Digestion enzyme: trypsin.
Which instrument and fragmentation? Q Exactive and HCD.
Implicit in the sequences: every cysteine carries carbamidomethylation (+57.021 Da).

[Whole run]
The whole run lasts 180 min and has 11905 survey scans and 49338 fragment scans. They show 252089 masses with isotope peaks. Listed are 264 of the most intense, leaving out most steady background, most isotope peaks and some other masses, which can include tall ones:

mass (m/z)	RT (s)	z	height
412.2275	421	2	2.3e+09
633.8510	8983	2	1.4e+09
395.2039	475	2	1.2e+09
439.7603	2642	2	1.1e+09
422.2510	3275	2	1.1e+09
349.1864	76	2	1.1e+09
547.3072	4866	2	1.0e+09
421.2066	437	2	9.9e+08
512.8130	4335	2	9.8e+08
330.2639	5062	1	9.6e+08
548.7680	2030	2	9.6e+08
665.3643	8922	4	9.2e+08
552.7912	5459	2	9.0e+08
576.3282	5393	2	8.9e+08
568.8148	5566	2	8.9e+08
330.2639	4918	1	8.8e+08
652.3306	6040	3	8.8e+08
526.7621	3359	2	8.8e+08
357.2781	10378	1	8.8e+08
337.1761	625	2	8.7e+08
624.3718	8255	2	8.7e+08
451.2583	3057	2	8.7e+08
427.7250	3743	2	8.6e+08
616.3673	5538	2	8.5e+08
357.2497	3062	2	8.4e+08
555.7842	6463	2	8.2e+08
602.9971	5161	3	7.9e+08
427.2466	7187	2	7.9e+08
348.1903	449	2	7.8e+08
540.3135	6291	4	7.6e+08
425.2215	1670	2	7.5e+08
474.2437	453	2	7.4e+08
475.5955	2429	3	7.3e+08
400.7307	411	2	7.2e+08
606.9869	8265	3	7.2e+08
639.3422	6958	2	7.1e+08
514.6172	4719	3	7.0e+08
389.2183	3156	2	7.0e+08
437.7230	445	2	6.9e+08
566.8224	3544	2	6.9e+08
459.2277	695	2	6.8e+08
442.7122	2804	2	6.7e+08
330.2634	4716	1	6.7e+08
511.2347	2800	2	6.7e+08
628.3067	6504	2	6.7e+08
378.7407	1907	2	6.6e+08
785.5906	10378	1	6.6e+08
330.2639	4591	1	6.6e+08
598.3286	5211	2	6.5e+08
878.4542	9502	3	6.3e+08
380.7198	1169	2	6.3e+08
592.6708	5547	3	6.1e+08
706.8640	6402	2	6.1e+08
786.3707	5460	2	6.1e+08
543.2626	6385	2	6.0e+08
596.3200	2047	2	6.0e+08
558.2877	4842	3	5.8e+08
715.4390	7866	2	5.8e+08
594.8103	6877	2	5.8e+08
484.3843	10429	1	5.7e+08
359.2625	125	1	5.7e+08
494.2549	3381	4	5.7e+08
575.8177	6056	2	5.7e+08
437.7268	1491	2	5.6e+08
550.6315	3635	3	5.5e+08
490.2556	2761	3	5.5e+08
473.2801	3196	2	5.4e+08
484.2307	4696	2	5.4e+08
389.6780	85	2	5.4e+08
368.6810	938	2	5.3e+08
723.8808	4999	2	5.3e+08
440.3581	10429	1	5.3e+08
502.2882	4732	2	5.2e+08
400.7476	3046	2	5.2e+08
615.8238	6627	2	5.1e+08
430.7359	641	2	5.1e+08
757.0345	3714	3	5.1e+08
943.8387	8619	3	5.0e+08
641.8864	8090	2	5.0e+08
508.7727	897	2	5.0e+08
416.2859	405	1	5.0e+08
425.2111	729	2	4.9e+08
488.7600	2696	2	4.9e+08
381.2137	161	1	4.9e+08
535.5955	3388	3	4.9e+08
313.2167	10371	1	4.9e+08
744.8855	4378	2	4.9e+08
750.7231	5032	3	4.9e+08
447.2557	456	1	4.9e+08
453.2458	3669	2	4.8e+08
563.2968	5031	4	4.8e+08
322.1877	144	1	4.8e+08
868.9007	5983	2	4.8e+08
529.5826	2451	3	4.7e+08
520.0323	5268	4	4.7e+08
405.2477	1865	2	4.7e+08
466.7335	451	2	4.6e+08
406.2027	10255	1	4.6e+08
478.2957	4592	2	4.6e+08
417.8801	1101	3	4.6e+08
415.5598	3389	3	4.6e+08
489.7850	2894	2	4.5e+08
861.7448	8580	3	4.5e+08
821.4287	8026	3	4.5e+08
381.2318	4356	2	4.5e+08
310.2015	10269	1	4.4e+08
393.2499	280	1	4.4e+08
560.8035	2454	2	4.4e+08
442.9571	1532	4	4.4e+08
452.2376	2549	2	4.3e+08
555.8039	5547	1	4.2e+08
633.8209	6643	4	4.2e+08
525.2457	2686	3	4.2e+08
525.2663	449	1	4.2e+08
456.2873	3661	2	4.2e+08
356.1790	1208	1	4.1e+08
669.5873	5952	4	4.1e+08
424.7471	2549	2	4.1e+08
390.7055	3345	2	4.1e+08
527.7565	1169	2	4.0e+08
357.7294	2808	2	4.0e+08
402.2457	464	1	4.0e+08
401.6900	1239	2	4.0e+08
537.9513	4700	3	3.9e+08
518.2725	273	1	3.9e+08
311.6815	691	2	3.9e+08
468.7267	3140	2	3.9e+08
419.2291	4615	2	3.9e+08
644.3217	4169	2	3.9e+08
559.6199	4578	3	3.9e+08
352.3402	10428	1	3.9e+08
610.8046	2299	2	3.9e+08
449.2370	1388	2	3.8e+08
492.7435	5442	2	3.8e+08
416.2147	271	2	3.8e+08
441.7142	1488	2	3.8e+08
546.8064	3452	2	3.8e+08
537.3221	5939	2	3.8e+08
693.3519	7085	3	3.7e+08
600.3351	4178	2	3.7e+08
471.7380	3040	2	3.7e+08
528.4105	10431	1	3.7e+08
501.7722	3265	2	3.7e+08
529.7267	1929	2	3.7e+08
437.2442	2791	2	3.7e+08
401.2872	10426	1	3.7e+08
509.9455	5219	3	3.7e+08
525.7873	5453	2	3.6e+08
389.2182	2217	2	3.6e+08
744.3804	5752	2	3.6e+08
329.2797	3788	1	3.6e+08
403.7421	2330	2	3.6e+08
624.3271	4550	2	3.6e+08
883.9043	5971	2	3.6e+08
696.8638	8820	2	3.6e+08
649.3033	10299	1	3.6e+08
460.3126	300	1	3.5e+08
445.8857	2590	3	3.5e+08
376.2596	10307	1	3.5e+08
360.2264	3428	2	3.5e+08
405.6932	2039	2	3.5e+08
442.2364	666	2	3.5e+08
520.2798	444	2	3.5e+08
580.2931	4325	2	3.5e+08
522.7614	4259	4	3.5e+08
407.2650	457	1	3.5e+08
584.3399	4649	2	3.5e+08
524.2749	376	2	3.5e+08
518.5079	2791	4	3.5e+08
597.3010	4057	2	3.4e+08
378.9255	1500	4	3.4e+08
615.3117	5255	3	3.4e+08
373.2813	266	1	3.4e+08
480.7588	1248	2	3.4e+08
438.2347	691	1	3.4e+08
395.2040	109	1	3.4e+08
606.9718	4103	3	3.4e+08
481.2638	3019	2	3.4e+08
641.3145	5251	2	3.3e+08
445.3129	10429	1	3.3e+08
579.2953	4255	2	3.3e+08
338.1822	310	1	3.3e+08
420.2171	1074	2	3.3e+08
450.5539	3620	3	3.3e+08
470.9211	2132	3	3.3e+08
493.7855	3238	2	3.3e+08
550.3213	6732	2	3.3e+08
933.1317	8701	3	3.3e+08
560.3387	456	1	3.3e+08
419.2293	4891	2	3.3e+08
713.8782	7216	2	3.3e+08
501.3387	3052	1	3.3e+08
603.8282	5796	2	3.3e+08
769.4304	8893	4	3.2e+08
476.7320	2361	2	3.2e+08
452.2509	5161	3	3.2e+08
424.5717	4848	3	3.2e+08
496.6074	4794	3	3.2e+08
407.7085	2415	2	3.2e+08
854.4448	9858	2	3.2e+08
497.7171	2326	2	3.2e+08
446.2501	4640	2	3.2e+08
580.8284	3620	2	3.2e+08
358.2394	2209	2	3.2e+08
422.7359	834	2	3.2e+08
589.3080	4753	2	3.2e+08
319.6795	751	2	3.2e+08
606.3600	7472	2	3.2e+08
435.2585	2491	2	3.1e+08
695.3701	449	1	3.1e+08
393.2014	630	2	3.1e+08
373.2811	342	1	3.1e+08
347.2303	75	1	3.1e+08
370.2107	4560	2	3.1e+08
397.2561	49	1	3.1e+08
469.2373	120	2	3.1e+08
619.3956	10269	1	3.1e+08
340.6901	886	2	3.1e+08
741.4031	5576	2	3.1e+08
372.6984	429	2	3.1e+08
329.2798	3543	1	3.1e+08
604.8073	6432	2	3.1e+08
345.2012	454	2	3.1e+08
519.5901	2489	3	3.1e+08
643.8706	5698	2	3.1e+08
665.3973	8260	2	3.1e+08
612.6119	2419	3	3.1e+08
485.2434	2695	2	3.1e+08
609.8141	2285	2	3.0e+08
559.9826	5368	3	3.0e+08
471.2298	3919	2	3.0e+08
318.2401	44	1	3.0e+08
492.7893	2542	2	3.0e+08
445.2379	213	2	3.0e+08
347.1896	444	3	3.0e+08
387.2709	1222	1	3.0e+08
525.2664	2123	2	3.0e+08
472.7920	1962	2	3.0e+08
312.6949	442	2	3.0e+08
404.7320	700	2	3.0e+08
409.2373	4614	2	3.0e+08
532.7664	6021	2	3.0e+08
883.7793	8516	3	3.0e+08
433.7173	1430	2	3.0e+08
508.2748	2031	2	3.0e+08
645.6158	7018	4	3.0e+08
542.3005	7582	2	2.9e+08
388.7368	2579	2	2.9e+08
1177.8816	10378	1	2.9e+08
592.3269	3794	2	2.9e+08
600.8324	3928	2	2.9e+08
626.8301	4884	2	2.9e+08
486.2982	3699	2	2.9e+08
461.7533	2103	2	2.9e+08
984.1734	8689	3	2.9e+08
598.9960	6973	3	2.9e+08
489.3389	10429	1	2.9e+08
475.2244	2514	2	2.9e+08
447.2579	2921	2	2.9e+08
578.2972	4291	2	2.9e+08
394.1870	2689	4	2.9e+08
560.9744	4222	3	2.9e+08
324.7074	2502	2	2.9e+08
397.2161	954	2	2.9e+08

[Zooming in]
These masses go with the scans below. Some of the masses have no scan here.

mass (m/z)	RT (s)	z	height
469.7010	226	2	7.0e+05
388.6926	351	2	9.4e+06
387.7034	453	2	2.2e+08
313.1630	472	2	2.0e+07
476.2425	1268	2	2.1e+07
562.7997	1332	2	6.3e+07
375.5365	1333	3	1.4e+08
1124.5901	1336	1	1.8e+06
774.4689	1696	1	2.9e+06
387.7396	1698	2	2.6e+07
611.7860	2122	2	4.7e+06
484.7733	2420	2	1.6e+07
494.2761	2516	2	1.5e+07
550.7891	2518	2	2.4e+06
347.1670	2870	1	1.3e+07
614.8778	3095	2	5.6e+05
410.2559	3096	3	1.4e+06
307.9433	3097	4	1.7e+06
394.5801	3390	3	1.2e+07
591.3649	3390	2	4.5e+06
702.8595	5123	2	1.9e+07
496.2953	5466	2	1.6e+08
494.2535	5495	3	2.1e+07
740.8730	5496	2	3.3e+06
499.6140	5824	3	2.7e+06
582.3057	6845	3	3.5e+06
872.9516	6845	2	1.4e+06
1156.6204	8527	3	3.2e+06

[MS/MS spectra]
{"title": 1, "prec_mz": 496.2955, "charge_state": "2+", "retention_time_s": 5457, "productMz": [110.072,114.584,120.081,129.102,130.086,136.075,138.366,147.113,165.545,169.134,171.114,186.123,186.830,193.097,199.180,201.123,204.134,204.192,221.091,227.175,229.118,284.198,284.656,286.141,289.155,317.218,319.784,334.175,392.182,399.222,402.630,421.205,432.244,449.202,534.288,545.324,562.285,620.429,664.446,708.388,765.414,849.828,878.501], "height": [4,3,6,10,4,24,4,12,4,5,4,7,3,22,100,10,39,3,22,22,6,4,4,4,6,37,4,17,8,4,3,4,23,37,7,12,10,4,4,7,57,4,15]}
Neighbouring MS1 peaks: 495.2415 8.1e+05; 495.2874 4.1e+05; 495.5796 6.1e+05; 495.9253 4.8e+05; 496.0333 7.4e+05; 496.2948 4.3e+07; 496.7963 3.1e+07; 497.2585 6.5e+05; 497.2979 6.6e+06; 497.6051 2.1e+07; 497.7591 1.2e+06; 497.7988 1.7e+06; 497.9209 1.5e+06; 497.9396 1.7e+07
Peptide call: ILGYIDIGK
Assignment confidence: 99%
Peaks accounted for: 129.102 -> y1-H2O; 130.086 -> y1-NH3; 136.075 -> imm Y; 147.113 -> y1; 171.114 -> internal LG; 186.123 -> y2-H2O; 193.097 -> internal GY-CO; 199.180 -> a2; 201.123 -> internal ID-CO; 204.134 -> y2; 221.091 -> internal GY; 227.175 -> b2; 229.118 -> internal ID; 284.198 -> b3; 286.141 -> internal DIG; 317.218 -> y3; 334.175 -> internal LGY; 392.182 -> internal YID; 399.222 -> internal IDIG; 432.244 -> y4; 449.202 -> internal GYID; 545.324 -> y5; 708.388 -> y6; 765.414 -> y7; 878.501 -> y8

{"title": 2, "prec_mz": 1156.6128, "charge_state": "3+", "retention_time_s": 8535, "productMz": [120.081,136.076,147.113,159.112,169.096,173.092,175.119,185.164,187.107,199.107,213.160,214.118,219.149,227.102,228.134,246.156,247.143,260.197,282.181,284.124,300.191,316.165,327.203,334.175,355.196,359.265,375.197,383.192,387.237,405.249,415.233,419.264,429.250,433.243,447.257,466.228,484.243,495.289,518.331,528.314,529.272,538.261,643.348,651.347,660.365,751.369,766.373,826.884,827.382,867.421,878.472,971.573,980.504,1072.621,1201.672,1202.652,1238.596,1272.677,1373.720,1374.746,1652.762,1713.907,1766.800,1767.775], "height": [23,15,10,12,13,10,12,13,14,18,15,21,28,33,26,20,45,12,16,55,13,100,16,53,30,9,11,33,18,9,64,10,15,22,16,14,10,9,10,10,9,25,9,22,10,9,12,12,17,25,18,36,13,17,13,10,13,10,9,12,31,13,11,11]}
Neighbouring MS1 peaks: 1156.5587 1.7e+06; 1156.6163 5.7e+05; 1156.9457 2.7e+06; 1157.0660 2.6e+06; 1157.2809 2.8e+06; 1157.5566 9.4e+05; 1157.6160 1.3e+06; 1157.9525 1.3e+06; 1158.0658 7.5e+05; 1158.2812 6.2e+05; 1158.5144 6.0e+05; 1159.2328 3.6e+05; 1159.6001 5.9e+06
Peptide call: VNLNLGYSHPIEYVLPEGVTAETPTATEIVLK
Assignment confidence: 90%
Peaks accounted for: 136.076 -> imm Y; 147.113 -> y1; 214.118 -> b2; 260.197 -> y2; 327.203 -> b3; 359.265 -> y3; 429.250 -> y8-NH3^2; 878.472 -> y17^2; 971.573 -> y9; 1072.621 -> y10; 1201.672 -> y11

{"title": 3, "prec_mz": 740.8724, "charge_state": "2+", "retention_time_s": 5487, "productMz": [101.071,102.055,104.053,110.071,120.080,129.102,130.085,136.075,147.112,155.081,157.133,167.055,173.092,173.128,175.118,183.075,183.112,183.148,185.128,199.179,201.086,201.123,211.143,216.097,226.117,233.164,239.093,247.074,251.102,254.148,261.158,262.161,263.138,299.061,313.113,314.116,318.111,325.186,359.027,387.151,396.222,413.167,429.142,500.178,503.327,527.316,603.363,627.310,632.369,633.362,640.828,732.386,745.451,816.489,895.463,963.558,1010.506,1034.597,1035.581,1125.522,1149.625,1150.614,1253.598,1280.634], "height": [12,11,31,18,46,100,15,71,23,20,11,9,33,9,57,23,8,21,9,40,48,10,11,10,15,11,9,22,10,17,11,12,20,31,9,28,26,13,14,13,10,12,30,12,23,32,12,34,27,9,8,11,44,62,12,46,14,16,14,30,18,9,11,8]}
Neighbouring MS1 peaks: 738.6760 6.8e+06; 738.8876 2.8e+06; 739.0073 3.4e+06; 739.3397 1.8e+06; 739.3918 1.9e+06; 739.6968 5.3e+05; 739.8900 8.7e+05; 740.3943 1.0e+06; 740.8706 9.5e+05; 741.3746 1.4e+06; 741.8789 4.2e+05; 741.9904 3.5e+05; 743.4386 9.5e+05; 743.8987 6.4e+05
Peptide call: EAMDAFAIESLKR
Assignment confidence: 99%
Peaks accounted for: 102.055 -> a1; 104.053 -> imm M; 120.080 -> imm F; 157.133 -> internal AI-CO; 173.092 -> a2; 173.128 -> internal SL-CO; 175.118 -> y1; 183.075 -> b2-H2O; 183.112 -> internal SL-H2O; 185.128 -> internal AI; 201.086 -> b2; 201.123 -> internal SL; 247.074 -> internal MD; 314.116 -> b3-H2O; 318.111 -> internal AMD; 429.142 -> b4-H2O; 500.178 -> b5-H2O; 503.327 -> y4; 632.369 -> y5; 640.828 -> y11^2; 745.451 -> y6; 816.489 -> y7; 963.558 -> y8; 1034.597 -> y9; 1149.625 -> y10

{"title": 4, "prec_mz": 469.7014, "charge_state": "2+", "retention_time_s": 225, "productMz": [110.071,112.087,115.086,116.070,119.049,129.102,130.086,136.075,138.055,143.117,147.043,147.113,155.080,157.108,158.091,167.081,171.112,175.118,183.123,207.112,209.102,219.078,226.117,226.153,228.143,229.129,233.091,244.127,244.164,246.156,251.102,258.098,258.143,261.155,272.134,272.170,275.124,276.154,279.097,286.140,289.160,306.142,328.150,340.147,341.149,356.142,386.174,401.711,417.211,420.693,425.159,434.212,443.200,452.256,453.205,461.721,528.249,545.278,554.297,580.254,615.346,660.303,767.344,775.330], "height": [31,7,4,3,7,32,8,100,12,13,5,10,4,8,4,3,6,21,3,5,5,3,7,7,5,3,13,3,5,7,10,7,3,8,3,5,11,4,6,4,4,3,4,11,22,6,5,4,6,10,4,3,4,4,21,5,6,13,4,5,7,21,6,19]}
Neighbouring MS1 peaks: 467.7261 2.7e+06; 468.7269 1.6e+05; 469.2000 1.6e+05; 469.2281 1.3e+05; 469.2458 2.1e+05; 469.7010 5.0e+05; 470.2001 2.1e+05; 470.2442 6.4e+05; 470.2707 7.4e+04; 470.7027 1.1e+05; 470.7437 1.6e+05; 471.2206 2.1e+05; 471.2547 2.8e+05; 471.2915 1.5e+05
Peptide call: YDDQQNR
Assignment confidence: 98%
Peaks accounted for: 112.087 -> imm R-NH3; 136.075 -> imm Y; 157.108 -> y1-H2O; 158.091 -> y1-NH3; 175.118 -> y1; 251.102 -> a2; 272.134 -> y2-NH3; 279.097 -> b2; 289.160 -> y2; 528.249 -> y4-NH3; 545.278 -> y4; 660.303 -> y5; 775.330 -> y6

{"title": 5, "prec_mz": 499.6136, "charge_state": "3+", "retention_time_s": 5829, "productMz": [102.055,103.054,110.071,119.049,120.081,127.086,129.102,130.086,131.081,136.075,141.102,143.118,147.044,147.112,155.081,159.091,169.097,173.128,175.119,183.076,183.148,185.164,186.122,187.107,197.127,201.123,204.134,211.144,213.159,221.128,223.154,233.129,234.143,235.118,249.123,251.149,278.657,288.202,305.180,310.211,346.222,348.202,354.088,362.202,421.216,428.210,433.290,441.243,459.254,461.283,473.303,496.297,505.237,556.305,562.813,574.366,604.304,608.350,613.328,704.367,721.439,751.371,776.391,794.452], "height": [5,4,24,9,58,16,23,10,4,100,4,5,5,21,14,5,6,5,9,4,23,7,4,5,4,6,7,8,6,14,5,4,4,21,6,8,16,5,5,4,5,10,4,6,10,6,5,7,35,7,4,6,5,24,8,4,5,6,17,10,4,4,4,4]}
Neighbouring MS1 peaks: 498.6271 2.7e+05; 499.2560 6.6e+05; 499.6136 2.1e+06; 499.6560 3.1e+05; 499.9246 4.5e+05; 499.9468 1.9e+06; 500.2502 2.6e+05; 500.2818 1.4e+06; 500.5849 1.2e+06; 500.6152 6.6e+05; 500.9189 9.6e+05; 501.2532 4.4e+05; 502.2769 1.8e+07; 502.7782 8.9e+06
Peptide call: LPHLLFYGPPGTGK
Assignment confidence: 99%
Peaks accounted for: 110.071 -> imm H; 120.081 -> imm F; 127.086 -> internal GP-CO; 129.102 -> y1-H2O; 130.086 -> y1-NH3; 136.075 -> imm Y; 147.112 -> y1; 155.081 -> internal GP; 183.148 -> a2; 186.122 -> y2-H2O; 187.107 -> y2-NH3; 204.134 -> y2; 211.144 -> b2; 221.128 -> y5-H2O^2; 223.154 -> internal HL-CO; 235.118 -> internal PH; 251.149 -> internal HL; 278.657 -> y6^2; 305.180 -> y3; 348.202 -> b3; 362.202 -> y4; 433.290 -> a4; 441.243 -> y5-H2O; 459.254 -> y5; 461.283 -> b4; 556.305 -> y6; 574.366 -> b5; 608.350 -> internal PHLLF; 613.328 -> y7; 721.439 -> b6; 776.391 -> y8

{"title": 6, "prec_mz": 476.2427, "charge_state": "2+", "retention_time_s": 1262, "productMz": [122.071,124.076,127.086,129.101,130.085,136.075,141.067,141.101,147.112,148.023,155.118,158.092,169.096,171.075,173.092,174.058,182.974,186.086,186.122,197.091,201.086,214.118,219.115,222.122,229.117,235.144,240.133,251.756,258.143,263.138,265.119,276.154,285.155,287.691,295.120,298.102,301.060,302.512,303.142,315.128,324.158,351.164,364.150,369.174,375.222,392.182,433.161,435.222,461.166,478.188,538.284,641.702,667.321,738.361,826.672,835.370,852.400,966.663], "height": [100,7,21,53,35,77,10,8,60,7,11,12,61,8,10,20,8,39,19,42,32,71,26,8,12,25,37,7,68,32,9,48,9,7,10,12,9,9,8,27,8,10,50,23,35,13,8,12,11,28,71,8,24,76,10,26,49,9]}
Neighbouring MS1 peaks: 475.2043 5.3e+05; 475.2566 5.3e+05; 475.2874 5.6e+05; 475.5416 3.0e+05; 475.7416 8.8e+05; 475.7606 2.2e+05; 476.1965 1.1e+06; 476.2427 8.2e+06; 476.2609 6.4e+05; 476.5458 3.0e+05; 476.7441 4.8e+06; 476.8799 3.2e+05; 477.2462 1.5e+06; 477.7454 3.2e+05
Peptide call: VNAEYVEK
Assignment confidence: 99%
Peaks accounted for: 129.101 -> y1-H2O; 130.085 -> y1-NH3; 136.075 -> imm Y; 147.112 -> y1; 158.092 -> internal NA-CO; 173.092 -> internal AE-CO; 186.086 -> internal NA; 186.122 -> a2; 197.091 -> b2-NH3; 201.086 -> internal AE; 214.118 -> b2; 229.117 -> internal VE; 235.144 -> internal YV-CO; 258.143 -> y2-H2O; 263.138 -> internal YV; 276.154 -> y2; 285.155 -> b3; 315.128 -> internal NAE; 364.150 -> internal AEY; 375.222 -> y3; 392.182 -> internal EYV; 478.188 -> internal NAEY; 538.284 -> y4; 667.321 -> y5; 738.361 -> y6; 835.370 -> y7-NH3; 852.400 -> y7

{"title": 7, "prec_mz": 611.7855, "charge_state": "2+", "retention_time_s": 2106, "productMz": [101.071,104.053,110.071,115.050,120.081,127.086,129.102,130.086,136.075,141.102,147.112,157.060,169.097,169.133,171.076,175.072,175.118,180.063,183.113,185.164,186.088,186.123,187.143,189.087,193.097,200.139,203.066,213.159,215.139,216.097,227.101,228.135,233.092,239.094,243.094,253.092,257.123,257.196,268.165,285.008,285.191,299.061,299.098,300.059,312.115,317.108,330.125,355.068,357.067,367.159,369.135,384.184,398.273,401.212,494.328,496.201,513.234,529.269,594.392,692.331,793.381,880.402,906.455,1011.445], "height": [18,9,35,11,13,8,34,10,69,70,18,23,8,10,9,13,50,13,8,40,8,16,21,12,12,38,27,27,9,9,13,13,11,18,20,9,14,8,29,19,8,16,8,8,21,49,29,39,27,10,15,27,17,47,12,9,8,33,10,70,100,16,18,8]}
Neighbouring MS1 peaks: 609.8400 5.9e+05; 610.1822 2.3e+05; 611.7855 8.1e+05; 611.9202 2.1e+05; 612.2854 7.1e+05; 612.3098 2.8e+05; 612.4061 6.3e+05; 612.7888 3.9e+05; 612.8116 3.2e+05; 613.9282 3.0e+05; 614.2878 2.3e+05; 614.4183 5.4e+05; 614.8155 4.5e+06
Peptide call: SDNLTYQPER
Assignment confidence: 99%
Peaks accounted for: 101.071 -> imm Q; 136.075 -> imm Y; 175.072 -> a2; 175.118 -> y1; 203.066 -> b2; 299.098 -> b3-H2O; 317.108 -> b3; 384.184 -> y3-NH3; 401.212 -> y3; 529.269 -> y4; 692.331 -> y5; 793.381 -> y6; 906.455 -> y7

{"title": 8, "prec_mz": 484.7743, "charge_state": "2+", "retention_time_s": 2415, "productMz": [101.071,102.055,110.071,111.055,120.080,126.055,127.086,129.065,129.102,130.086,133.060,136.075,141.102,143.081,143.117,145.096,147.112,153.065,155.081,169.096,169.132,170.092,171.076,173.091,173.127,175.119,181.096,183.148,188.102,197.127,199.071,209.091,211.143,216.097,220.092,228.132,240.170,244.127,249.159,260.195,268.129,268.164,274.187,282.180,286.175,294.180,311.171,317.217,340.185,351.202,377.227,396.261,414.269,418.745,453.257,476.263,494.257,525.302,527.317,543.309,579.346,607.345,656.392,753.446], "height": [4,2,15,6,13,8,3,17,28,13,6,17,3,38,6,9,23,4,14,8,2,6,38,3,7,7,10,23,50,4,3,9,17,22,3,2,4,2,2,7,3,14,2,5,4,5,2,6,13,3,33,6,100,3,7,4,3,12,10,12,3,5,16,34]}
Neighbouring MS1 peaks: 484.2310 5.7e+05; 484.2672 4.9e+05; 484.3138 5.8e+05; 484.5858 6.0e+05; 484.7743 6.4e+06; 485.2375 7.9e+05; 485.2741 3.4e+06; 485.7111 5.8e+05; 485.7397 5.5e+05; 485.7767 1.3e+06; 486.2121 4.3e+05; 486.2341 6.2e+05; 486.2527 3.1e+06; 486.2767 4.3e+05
Peptide call: NTPLEPGLK
Assignment confidence: 99%
Peaks accounted for: 102.055 -> imm E; 127.086 -> internal PG-CO; 129.102 -> y1-H2O; 130.086 -> y1-NH3; 147.112 -> y1; 155.081 -> internal PG; 183.148 -> internal PL-CO; 188.102 -> a2; 199.071 -> b2-NH3; 211.143 -> internal PL; 216.097 -> b2; 260.195 -> y2; 268.164 -> internal PGL; 317.217 -> y3; 340.185 -> internal PLE; 377.227 -> y7^2; 396.261 -> y4-H2O; 414.269 -> y4; 418.745 -> y8-H2O^2; 476.263 -> precursor-NH3^2; 494.257 -> internal PLEPG; 525.302 -> y5-H2O; 543.309 -> y5; 607.345 -> internal PLEPGL; 656.392 -> y6; 753.446 -> y7

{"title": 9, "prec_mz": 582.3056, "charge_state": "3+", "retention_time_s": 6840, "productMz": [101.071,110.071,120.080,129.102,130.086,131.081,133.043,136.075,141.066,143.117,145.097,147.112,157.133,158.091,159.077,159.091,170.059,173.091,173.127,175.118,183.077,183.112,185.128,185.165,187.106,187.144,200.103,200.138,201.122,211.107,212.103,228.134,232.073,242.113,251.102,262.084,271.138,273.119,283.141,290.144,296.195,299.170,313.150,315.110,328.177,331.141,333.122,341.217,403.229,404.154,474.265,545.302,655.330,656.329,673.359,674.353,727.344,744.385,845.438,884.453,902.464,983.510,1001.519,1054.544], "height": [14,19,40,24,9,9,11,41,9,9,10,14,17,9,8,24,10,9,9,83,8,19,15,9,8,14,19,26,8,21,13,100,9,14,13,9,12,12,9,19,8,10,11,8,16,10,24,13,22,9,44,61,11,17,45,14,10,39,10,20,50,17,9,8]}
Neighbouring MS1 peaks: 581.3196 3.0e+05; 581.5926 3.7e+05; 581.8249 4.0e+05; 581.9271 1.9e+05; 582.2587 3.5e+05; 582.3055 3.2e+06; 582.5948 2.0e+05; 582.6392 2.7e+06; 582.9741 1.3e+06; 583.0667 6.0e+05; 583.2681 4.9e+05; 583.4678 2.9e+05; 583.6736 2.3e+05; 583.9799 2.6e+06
Peptide call: INIATCAVGTAQAALDR
Assignment confidence: 99%
Peaks accounted for: 101.071 -> imm Q; 131.081 -> internal GT-CO; 133.043 -> imm C(cam); 141.066 -> internal GT-H2O; 145.097 -> internal AT-CO; 157.133 -> internal IA-CO; 158.091 -> y1-NH3; 159.077 -> internal GT; 173.091 -> internal AT; 175.118 -> y1; 185.128 -> internal IA; 200.103 -> internal AQ; 200.138 -> a2; 211.107 -> b2-NH3; 228.134 -> b2; 232.073 -> internal CA; 262.084 -> internal TC; 271.138 -> internal AQA; 273.119 -> y2-NH3; 290.144 -> y2; 299.170 -> internal NIA; 315.110 -> internal ATC-H2O; 328.177 -> y6-H2O^2; 331.141 -> internal CAV; 333.122 -> internal ATC; 341.217 -> b3; 403.229 -> y3; 474.265 -> y4; 545.302 -> y5; 656.329 -> y6-NH3; 673.359 -> y6; 727.344 -> b7-NH3; 845.438 -> y8; 884.453 -> y9-H2O; 902.464 -> y9

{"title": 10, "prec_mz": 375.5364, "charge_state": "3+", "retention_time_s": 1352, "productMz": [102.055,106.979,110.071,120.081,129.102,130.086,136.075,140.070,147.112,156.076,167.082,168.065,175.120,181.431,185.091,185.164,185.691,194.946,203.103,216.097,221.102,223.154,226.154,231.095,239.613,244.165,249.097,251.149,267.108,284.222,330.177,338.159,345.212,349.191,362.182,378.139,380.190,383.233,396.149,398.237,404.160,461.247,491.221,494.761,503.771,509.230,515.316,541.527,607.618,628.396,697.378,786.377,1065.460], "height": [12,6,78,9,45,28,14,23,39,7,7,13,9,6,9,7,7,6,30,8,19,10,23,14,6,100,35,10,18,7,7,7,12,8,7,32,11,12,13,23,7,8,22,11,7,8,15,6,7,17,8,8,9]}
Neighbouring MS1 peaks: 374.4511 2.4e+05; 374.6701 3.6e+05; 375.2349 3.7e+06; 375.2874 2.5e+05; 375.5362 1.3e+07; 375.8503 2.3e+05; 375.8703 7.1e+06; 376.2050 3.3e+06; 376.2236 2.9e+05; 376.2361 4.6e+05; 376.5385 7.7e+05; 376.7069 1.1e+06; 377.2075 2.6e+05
Peptide call: TEEHLVATPK
Assignment confidence: 99%
Peaks accounted for: 102.055 -> imm E; 110.071 -> imm H; 129.102 -> y1-H2O; 130.086 -> y1-NH3; 147.112 -> y1; 203.103 -> a2; 223.154 -> internal HL-CO; 226.154 -> y2-H2O; 231.095 -> b2; 244.165 -> y2; 249.097 -> internal EH-H2O; 251.149 -> internal HL; 267.108 -> internal EH; 345.212 -> y3; 362.182 -> internal EHL-H2O; 378.139 -> internal EEH-H2O; 380.190 -> internal EHL; 383.233 -> y7^2; 396.149 -> internal EEH; 398.237 -> y4-H2O; 509.230 -> internal EEHL; 515.316 -> y5; 628.396 -> y6

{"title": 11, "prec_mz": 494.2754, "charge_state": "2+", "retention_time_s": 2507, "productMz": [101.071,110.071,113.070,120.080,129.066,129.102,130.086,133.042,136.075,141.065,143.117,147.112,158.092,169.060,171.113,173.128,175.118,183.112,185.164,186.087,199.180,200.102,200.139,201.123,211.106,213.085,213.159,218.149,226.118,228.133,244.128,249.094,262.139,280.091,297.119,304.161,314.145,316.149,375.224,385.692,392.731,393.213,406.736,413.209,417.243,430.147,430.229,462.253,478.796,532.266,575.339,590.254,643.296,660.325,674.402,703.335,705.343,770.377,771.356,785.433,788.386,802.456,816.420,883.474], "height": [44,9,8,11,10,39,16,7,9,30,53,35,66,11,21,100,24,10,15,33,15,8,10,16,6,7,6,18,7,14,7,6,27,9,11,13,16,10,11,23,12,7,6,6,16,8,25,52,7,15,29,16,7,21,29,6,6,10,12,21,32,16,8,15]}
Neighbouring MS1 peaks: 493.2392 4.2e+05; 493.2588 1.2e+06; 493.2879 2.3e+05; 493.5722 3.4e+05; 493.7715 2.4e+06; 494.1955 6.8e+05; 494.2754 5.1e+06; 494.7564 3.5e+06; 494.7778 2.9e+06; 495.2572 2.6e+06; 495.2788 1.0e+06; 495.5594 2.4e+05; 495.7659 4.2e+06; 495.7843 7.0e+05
Peptide call: NAQVISLDK
Assignment confidence: 99%
Peaks accounted for: 101.071 -> imm Q; 129.102 -> y1-H2O; 130.086 -> y1-NH3; 147.112 -> y1; 158.092 -> a2; 169.060 -> b2-NH3; 186.087 -> b2; 244.128 -> y2-H2O; 262.139 -> y2; 297.119 -> b3-NH3; 314.145 -> b3; 316.149 -> internal SLD; 375.224 -> y3; 392.731 -> y7-H2O^2; 413.209 -> b4; 462.253 -> y4; 575.339 -> y5; 674.402 -> y6; 785.433 -> y7-NH3; 802.456 -> y7

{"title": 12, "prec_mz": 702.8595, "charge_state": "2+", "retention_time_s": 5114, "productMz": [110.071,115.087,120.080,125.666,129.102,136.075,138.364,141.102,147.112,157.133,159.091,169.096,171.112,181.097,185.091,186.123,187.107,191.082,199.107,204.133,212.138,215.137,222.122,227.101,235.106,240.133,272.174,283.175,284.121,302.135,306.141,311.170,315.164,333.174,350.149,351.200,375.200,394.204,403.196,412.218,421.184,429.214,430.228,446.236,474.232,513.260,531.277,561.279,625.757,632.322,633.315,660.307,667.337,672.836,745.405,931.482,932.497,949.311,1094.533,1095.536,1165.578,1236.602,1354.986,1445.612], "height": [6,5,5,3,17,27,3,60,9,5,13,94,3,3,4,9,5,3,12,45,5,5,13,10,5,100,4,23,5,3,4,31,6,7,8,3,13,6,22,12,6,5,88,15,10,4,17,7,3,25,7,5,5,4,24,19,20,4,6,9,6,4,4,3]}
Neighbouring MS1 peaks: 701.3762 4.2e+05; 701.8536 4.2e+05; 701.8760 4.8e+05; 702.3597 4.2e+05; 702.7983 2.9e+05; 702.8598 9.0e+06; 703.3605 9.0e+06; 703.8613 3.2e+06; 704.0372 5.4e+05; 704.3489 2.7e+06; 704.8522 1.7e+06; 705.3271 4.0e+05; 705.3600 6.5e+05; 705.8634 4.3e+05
Peptide call: APAAYWLTTPEGK
Assignment confidence: 99%
Peaks accounted for: 129.102 -> y1-H2O; 136.075 -> imm Y; 141.102 -> a2; 147.112 -> y1; 159.091 -> imm W; 169.096 -> b2; 171.112 -> internal TP-CO; 181.097 -> internal TP-H2O; 186.123 -> y2-H2O; 187.107 -> y2-NH3; 199.107 -> internal TP; 204.133 -> y2; 212.138 -> a3; 215.137 -> internal LT; 222.122 -> b3-H2O; 227.101 -> internal PE; 235.106 -> internal AY; 240.133 -> b3; 283.175 -> a4; 284.121 -> internal PEG; 306.141 -> internal AAY; 311.170 -> b4; 315.164 -> y3-H2O; 333.174 -> y3; 350.149 -> internal YW; 403.196 -> internal PAAY; 412.218 -> y4-H2O; 421.184 -> internal AYW; 430.228 -> y4; 446.236 -> a5; 474.232 -> b5; 513.260 -> y5-H2O; 531.277 -> y5; 632.322 -> y6; 660.307 -> b6; 667.337 -> y12^2; 745.405 -> y7; 931.482 -> y8; 1165.578 -> y10

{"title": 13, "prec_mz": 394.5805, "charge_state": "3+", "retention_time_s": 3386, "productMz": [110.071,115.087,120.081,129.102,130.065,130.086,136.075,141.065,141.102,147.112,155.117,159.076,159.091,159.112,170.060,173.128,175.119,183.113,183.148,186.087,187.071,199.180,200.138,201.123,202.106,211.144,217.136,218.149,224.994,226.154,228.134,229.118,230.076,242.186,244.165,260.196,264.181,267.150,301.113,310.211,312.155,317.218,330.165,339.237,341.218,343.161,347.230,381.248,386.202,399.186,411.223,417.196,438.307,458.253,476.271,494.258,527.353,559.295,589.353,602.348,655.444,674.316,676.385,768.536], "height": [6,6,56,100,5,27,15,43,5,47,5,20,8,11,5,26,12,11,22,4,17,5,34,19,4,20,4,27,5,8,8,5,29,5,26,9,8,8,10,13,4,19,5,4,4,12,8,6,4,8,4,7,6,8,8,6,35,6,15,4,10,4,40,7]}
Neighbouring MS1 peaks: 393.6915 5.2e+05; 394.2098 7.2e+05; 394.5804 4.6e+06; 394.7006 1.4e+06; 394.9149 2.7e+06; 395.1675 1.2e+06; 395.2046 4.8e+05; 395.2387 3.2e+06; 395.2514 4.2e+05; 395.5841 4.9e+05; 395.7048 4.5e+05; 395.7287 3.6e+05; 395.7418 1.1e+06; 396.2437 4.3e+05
Peptide call: ADNLLKPIVAK
Assignment confidence: 99%
Peaks accounted for: 129.102 -> y1-H2O; 130.086 -> y1-NH3; 147.112 -> y1; 159.076 -> a2; 159.112 -> y3^2; 187.071 -> b2; 200.138 -> y2-H2O; 201.123 -> y2-NH3; 218.149 -> y2; 264.181 -> y5^2; 301.113 -> b3; 310.211 -> internal PIV; 317.218 -> y3; 339.237 -> internal LKP; 341.218 -> internal NLL; 343.161 -> internal DNL; 381.248 -> internal PIVA; 438.307 -> internal KPIV; 527.353 -> y5; 655.444 -> y6; 768.536 -> y7

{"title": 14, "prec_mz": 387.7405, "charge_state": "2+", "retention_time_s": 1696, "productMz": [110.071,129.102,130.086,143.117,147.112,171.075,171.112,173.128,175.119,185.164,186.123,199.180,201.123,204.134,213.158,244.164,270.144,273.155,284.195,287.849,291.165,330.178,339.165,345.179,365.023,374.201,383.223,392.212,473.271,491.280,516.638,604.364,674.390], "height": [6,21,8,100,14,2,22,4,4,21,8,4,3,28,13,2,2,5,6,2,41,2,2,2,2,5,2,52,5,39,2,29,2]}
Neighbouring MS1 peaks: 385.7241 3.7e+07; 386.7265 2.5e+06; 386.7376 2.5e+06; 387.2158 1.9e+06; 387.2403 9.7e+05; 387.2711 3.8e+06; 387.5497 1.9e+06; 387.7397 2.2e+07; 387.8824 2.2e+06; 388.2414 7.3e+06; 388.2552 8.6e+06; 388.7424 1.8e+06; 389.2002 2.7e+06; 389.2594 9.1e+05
Peptide call: GLIVTSGK
Assignment confidence: 99%
Peaks accounted for: 129.102 -> y1-H2O; 130.086 -> y1-NH3; 143.117 -> a2; 147.112 -> y1; 171.112 -> b2; 173.128 -> internal VT-CO; 185.164 -> internal IV-CO; 186.123 -> y2-H2O; 201.123 -> internal VT; 204.134 -> y2; 213.158 -> internal IV; 273.155 -> y3-H2O; 284.195 -> b3; 291.165 -> y3; 374.201 -> y4-H2O; 392.212 -> y4; 473.271 -> y5-H2O; 491.280 -> y5; 604.364 -> y6

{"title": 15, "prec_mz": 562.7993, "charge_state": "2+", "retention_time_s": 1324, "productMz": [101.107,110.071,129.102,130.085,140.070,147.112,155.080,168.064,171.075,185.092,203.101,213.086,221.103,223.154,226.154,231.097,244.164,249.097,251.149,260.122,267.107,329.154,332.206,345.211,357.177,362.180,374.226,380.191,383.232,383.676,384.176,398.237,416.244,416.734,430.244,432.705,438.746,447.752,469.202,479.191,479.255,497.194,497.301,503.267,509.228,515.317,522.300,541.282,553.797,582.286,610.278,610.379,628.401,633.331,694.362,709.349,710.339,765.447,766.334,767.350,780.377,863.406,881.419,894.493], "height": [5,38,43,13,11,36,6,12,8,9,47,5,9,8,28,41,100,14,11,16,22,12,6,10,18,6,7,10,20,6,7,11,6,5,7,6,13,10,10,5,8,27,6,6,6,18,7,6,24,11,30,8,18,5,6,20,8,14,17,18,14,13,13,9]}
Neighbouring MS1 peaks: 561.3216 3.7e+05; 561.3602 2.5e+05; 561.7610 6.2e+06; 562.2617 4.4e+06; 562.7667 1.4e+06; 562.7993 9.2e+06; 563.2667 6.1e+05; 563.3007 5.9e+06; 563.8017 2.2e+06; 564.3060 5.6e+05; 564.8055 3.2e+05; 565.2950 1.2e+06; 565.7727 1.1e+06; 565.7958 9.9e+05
The same neutral mass as scan 10, at another charge and at about the same time. Shared peaks include that scan's b2, y1, y2, y3, y5, y6 and y7^2.
Peptide call: TEEHLVATPK
Assignment confidence: 99%
Peaks accounted for: 101.107 -> imm K; 110.071 -> imm H; 129.102 -> y1-H2O; 130.085 -> y1-NH3; 147.112 -> y1; 203.101 -> a2; 213.086 -> b2-H2O; 223.154 -> internal HL-CO; 226.154 -> y2-H2O; 231.097 -> b2; 244.164 -> y2; 249.097 -> internal EH-H2O; 251.149 -> internal HL; 267.107 -> internal EH; 345.211 -> y3; 362.180 -> internal EHL-H2O; 374.226 -> y7-H2O^2; 380.191 -> internal EHL; 383.232 -> y7^2; 398.237 -> y4-H2O; 416.244 -> y4; 438.746 -> y8-H2O^2; 447.752 -> y8^2; 469.202 -> a4; 479.191 -> b4-H2O; 479.255 -> internal EHLV; 497.194 -> b4; 497.301 -> y5-H2O; 503.267 -> y9-H2O^2; 509.228 -> internal EEHL; 515.317 -> y5; 553.797 -> precursor-H2O^2; 582.286 -> a5; 610.278 -> b5; 610.379 -> y6-H2O; 628.401 -> y6; 709.349 -> b6; 765.447 -> y7; 780.377 -> b7; 863.406 -> b8-H2O; 881.419 -> b8; 894.493 -> y8

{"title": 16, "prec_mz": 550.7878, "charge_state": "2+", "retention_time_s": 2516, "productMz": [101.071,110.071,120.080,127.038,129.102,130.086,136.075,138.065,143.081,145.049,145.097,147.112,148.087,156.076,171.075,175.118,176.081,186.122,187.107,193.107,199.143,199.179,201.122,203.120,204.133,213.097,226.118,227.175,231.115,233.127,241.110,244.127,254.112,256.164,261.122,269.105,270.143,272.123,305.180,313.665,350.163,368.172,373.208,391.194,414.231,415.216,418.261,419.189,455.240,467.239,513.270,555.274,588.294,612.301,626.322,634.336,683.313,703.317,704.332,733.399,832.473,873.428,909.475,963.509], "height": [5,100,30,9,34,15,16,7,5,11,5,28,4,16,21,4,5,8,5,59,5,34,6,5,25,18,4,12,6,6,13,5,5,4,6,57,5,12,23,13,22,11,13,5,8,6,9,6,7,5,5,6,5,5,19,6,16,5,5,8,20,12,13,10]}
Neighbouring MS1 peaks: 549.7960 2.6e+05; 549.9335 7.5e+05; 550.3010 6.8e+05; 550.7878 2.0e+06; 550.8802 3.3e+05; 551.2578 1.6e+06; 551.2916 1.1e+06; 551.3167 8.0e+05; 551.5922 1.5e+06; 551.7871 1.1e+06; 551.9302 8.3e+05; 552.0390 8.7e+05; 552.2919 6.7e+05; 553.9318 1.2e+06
Peptide call: HMVVTDITGK
Assignment confidence: 99%
Peaks accounted for: 110.071 -> imm H; 129.102 -> y1-H2O; 130.086 -> y1-NH3; 147.112 -> y1; 186.122 -> y2-H2O; 187.107 -> y2-NH3; 199.143 -> internal VV; 201.122 -> internal VT; 203.120 -> internal MV-CO; 204.133 -> y2; 231.115 -> internal MV; 241.110 -> a2; 269.105 -> b2; 305.180 -> y3; 350.163 -> b3-H2O; 368.172 -> b3; 415.216 -> internal VVTD; 418.261 -> y4; 467.239 -> b4; 634.336 -> y6; 683.313 -> b6; 733.399 -> y7; 832.473 -> y8; 963.509 -> y9

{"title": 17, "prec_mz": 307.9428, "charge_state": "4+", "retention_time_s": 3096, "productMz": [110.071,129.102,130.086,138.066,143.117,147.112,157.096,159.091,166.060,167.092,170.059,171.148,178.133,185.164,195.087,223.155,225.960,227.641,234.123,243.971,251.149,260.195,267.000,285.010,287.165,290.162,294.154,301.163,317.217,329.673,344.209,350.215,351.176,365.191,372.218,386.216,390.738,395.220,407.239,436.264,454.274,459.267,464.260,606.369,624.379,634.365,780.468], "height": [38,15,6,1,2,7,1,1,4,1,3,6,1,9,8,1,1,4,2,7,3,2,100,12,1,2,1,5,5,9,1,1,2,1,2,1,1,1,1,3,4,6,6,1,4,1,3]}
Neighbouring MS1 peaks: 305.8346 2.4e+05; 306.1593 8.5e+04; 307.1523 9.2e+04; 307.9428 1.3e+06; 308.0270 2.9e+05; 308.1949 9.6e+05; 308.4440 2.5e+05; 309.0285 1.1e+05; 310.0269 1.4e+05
Peptide call: VVIHGVGLHGLK
Assignment confidence: 99%
Peaks accounted for: 110.071 -> imm H; 129.102 -> y1-H2O; 130.086 -> y1-NH3; 147.112 -> y1; 171.148 -> a2; 227.641 -> y4^2; 260.195 -> y2; 294.154 -> internal HGV; 317.217 -> y3; 344.209 -> y10^3; 350.215 -> internal VIH; 351.176 -> internal HGVG; 365.191 -> internal GLHG; 390.738 -> y8^2; 407.239 -> internal VIHG; 436.264 -> y4-H2O; 454.274 -> y4; 459.267 -> y9^2; 624.379 -> y6; 780.468 -> y8

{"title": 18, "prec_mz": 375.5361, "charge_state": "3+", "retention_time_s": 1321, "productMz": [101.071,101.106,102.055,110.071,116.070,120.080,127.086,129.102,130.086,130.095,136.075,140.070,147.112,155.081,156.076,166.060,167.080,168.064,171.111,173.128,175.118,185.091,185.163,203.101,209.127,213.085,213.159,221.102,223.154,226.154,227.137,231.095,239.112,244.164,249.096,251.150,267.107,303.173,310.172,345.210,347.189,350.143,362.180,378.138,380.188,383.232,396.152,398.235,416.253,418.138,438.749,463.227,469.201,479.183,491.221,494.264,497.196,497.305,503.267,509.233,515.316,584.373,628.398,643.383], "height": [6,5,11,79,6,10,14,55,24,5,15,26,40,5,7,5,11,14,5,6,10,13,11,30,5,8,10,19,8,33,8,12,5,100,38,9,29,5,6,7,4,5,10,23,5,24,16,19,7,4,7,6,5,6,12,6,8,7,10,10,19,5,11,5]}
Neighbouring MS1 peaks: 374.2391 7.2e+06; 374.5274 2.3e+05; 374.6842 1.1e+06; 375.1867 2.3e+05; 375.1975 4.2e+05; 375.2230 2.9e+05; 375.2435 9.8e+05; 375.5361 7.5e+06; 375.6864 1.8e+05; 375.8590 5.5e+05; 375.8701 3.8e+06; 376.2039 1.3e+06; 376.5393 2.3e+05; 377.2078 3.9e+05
Same precursor as scan 10. Shared peaks include scan 10's b2, y1, y2, y3, y5, y6 and y7^2.
Peptide call: TEEHLVATPK
Assignment confidence: 99%
Peaks accounted for: 101.106 -> imm K; 102.055 -> imm E; 110.071 -> imm H; 129.102 -> y1-H2O; 130.086 -> y1-NH3; 147.112 -> y1; 171.111 -> internal VA; 185.163 -> internal LV-CO; 203.101 -> a2; 213.085 -> b2-H2O; 213.159 -> internal LV; 223.154 -> internal HL-CO; 226.154 -> y2-H2O; 227.137 -> y2-NH3; 231.095 -> b2; 239.112 -> internal EH-CO; 244.164 -> y2; 249.096 -> internal EH-H2O; 251.150 -> internal HL; 267.107 -> internal EH; 345.210 -> y3; 362.180 -> internal EHL-H2O; 378.138 -> internal EEH-H2O; 380.188 -> internal EHL; 383.232 -> y7^2; 396.152 -> internal EEH; 398.235 -> y4-H2O; 438.749 -> y8-H2O^2; 469.201 -> a4; 479.183 -> b4-H2O; 497.196 -> b4; 497.305 -> y5-H2O; 503.267 -> y9-H2O^2; 509.233 -> internal EEHL; 515.316 -> y5; 628.398 -> y6

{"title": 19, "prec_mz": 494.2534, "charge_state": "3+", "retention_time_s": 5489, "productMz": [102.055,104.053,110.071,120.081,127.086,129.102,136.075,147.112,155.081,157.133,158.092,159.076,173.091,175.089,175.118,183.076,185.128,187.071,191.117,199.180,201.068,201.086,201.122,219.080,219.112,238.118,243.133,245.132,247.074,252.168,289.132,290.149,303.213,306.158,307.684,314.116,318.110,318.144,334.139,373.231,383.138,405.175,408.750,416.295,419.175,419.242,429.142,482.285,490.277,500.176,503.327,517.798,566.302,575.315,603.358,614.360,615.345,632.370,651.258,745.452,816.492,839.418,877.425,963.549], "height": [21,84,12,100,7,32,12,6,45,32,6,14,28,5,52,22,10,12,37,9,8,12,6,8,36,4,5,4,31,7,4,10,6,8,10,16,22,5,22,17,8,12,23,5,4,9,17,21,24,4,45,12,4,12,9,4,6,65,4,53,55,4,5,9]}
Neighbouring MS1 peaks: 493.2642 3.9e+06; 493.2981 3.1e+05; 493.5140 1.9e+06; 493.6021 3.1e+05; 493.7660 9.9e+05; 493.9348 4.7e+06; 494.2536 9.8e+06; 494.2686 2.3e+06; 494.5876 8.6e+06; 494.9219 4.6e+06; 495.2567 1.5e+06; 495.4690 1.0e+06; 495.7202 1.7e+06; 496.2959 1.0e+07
Same neutral mass as scan 3, at another charge and at about the same time. The peaks in common include that scan's b2, y1, y4, y5, y6 and y7.
Peptide call: EAMDAFAIESLKR
Assignment confidence: 99%
Peaks accounted for: 102.055 -> a1; 104.053 -> imm M; 120.081 -> imm F; 157.133 -> internal AI-CO; 158.092 -> y1-NH3; 159.076 -> internal DA-CO; 173.091 -> a2; 175.118 -> y1; 183.076 -> b2-H2O; 185.128 -> internal AI; 187.071 -> internal DA; 191.117 -> internal AF-CO; 201.086 -> b2; 201.122 -> internal SL; 219.080 -> internal MD-CO; 219.112 -> internal AF; 243.133 -> internal IE; 247.074 -> internal MD; 252.168 -> y4^2; 290.149 -> internal AFA; 303.213 -> y2; 307.684 -> y5-H2O^2; 314.116 -> b3-H2O; 318.110 -> internal AMD; 334.139 -> internal DAF; 373.231 -> y6^2; 405.175 -> internal DAFA; 408.750 -> y7^2; 416.295 -> y3; 429.142 -> b4-H2O; 482.285 -> y8^2; 500.176 -> b5-H2O; 503.327 -> y4; 517.798 -> y9^2; 575.315 -> y10^2; 614.360 -> y5-H2O; 615.345 -> y5-NH3; 632.370 -> y5; 745.452 -> y6; 816.492 -> y7

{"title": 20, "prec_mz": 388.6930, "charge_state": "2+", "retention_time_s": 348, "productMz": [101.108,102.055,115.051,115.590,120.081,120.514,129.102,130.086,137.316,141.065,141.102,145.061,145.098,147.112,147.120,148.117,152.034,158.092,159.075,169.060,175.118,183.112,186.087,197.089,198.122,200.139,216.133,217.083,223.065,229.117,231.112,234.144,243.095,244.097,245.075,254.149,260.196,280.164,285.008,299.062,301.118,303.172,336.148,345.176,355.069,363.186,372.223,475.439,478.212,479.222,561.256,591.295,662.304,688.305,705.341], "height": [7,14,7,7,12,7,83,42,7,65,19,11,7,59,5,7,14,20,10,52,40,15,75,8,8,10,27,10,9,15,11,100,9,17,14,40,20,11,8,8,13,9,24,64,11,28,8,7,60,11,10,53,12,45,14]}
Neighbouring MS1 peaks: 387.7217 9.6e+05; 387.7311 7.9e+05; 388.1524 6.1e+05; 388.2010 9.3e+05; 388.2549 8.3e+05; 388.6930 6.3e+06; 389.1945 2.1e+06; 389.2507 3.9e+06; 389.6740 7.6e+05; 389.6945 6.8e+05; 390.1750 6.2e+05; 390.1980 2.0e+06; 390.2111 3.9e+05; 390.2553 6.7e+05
Peptide call: ANLDESK
Assignment confidence: 95%
Peaks accounted for: 101.108 -> imm K; 102.055 -> imm E; 129.102 -> y1-H2O; 130.086 -> y1-NH3; 147.112 -> y1; 148.117 -> y1 iso1; 158.092 -> a2; 169.060 -> b2-NH3; 186.087 -> b2; 216.133 -> y2-H2O; 217.083 -> internal ES; 229.117 -> internal LD; 234.144 -> y2; 245.075 -> internal DE; 345.176 -> y3-H2O; 363.186 -> y3; 478.212 -> y4; 591.295 -> y5; 688.305 -> y6-NH3; 705.341 -> y6

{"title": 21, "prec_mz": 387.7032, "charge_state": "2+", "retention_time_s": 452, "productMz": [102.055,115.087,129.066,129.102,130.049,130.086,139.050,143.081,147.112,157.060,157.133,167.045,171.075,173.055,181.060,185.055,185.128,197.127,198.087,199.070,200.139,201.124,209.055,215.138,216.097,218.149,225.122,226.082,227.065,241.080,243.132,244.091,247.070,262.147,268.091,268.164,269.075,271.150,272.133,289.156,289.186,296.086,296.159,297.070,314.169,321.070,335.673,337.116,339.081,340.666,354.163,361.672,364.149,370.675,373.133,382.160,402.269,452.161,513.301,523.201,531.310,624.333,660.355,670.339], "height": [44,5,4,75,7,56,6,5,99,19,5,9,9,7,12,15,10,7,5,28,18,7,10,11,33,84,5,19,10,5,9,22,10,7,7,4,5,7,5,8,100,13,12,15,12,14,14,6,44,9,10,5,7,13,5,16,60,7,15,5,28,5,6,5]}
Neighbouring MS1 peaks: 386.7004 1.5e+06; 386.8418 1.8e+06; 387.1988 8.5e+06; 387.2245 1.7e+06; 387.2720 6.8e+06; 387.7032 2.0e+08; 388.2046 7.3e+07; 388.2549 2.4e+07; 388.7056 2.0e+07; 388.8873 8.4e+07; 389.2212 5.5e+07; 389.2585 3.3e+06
Peptide call: NEEIAAK
Assignment confidence: 99%
Peaks accounted for: 102.055 -> imm E; 115.087 -> internal AA-CO; 129.102 -> y1-H2O; 130.086 -> y1-NH3; 143.081 -> internal AA; 147.112 -> y1; 157.133 -> internal IA-CO; 185.128 -> internal IA; 200.139 -> y2-H2O; 201.124 -> y2-NH3; 215.138 -> internal EI-CO; 216.097 -> a2; 218.149 -> y2; 225.122 -> internal EI-H2O; 226.082 -> b2-H2O; 227.065 -> b2-NH3; 243.132 -> internal EI; 244.091 -> b2; 289.186 -> y3; 296.159 -> internal EIA-H2O; 314.169 -> internal EIA; 373.133 -> b3; 402.269 -> y4; 513.301 -> y5-H2O; 531.310 -> y5; 660.355 -> y6

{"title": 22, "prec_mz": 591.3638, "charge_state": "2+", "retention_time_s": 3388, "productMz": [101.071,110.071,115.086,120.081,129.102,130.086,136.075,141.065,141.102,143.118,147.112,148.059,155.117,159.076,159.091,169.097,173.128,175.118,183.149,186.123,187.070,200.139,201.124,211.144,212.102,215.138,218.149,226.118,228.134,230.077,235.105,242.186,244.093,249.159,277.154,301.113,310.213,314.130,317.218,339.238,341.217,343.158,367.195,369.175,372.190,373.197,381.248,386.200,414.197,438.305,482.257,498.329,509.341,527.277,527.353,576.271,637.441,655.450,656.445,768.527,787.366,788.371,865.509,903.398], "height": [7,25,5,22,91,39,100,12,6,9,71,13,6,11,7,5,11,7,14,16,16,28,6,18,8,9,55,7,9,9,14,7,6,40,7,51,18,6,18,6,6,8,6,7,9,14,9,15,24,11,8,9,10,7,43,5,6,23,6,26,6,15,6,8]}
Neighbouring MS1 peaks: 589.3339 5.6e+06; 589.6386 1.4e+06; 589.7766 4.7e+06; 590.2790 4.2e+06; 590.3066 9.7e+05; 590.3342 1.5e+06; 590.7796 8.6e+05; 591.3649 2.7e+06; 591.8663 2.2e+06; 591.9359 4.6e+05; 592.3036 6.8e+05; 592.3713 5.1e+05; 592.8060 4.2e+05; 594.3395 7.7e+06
The same neutral mass as scan 13, at another charge and at about the same time. Shared peaks include that scan's b2, b3, y1, y2, y3, y5, y6 and y7.
Peptide call: ADNLLKPIVAK
Assignment confidence: 99%
Peaks accounted for: 129.102 -> y1-H2O; 130.086 -> y1-NH3; 147.112 -> y1; 159.076 -> a2; 187.070 -> b2; 200.139 -> y2-H2O; 201.124 -> y2-NH3; 218.149 -> y2; 301.113 -> b3; 310.213 -> internal PIV; 317.218 -> y3; 339.238 -> internal LKP; 341.217 -> internal NLL; 343.158 -> internal DNL; 381.248 -> internal PIVA; 386.200 -> a4; 414.197 -> b4; 438.305 -> internal KPIV; 498.329 -> y9^2; 527.277 -> b5; 527.353 -> y5; 655.450 -> y6; 768.527 -> y7; 865.509 -> b8

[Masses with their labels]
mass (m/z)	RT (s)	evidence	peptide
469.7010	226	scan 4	YDDQQNR
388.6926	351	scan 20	ANLDESK
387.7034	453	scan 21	NEEIAAK
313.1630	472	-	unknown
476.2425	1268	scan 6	VNAEYVEK
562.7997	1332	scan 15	TEEHLVATPK
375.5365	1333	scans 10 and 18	TEEHLVATPK
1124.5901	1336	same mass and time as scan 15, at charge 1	TEEHLVATPK
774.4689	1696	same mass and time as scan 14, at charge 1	GLIVTSGK
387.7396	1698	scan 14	GLIVTSGK
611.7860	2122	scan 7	SDNLTYQPER
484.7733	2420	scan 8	NTPLEPGLK
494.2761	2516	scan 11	NAQVISLDK
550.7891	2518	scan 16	HMVVTDITGK
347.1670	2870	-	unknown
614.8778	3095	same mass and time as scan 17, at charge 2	VVIHGVGLHGLK
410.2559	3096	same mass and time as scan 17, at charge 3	VVIHGVGLHGLK
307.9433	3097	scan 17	VVIHGVGLHGLK
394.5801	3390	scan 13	ADNLLKPIVAK
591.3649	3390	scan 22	ADNLLKPIVAK
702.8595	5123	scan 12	APAAYWLTTPEGK
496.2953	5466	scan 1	ILGYIDIGK
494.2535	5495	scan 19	EAMDAFAIESLKR
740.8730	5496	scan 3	EAMDAFAIESLKR
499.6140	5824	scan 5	LPHLLFYGPPGTGK
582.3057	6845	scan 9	INIATCAVGTAQAALDR
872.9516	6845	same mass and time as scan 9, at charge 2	INIATCAVGTAQAALDR
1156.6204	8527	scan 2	VNLNLGYSHPIEYVLPEGVTAETPTATEIVLK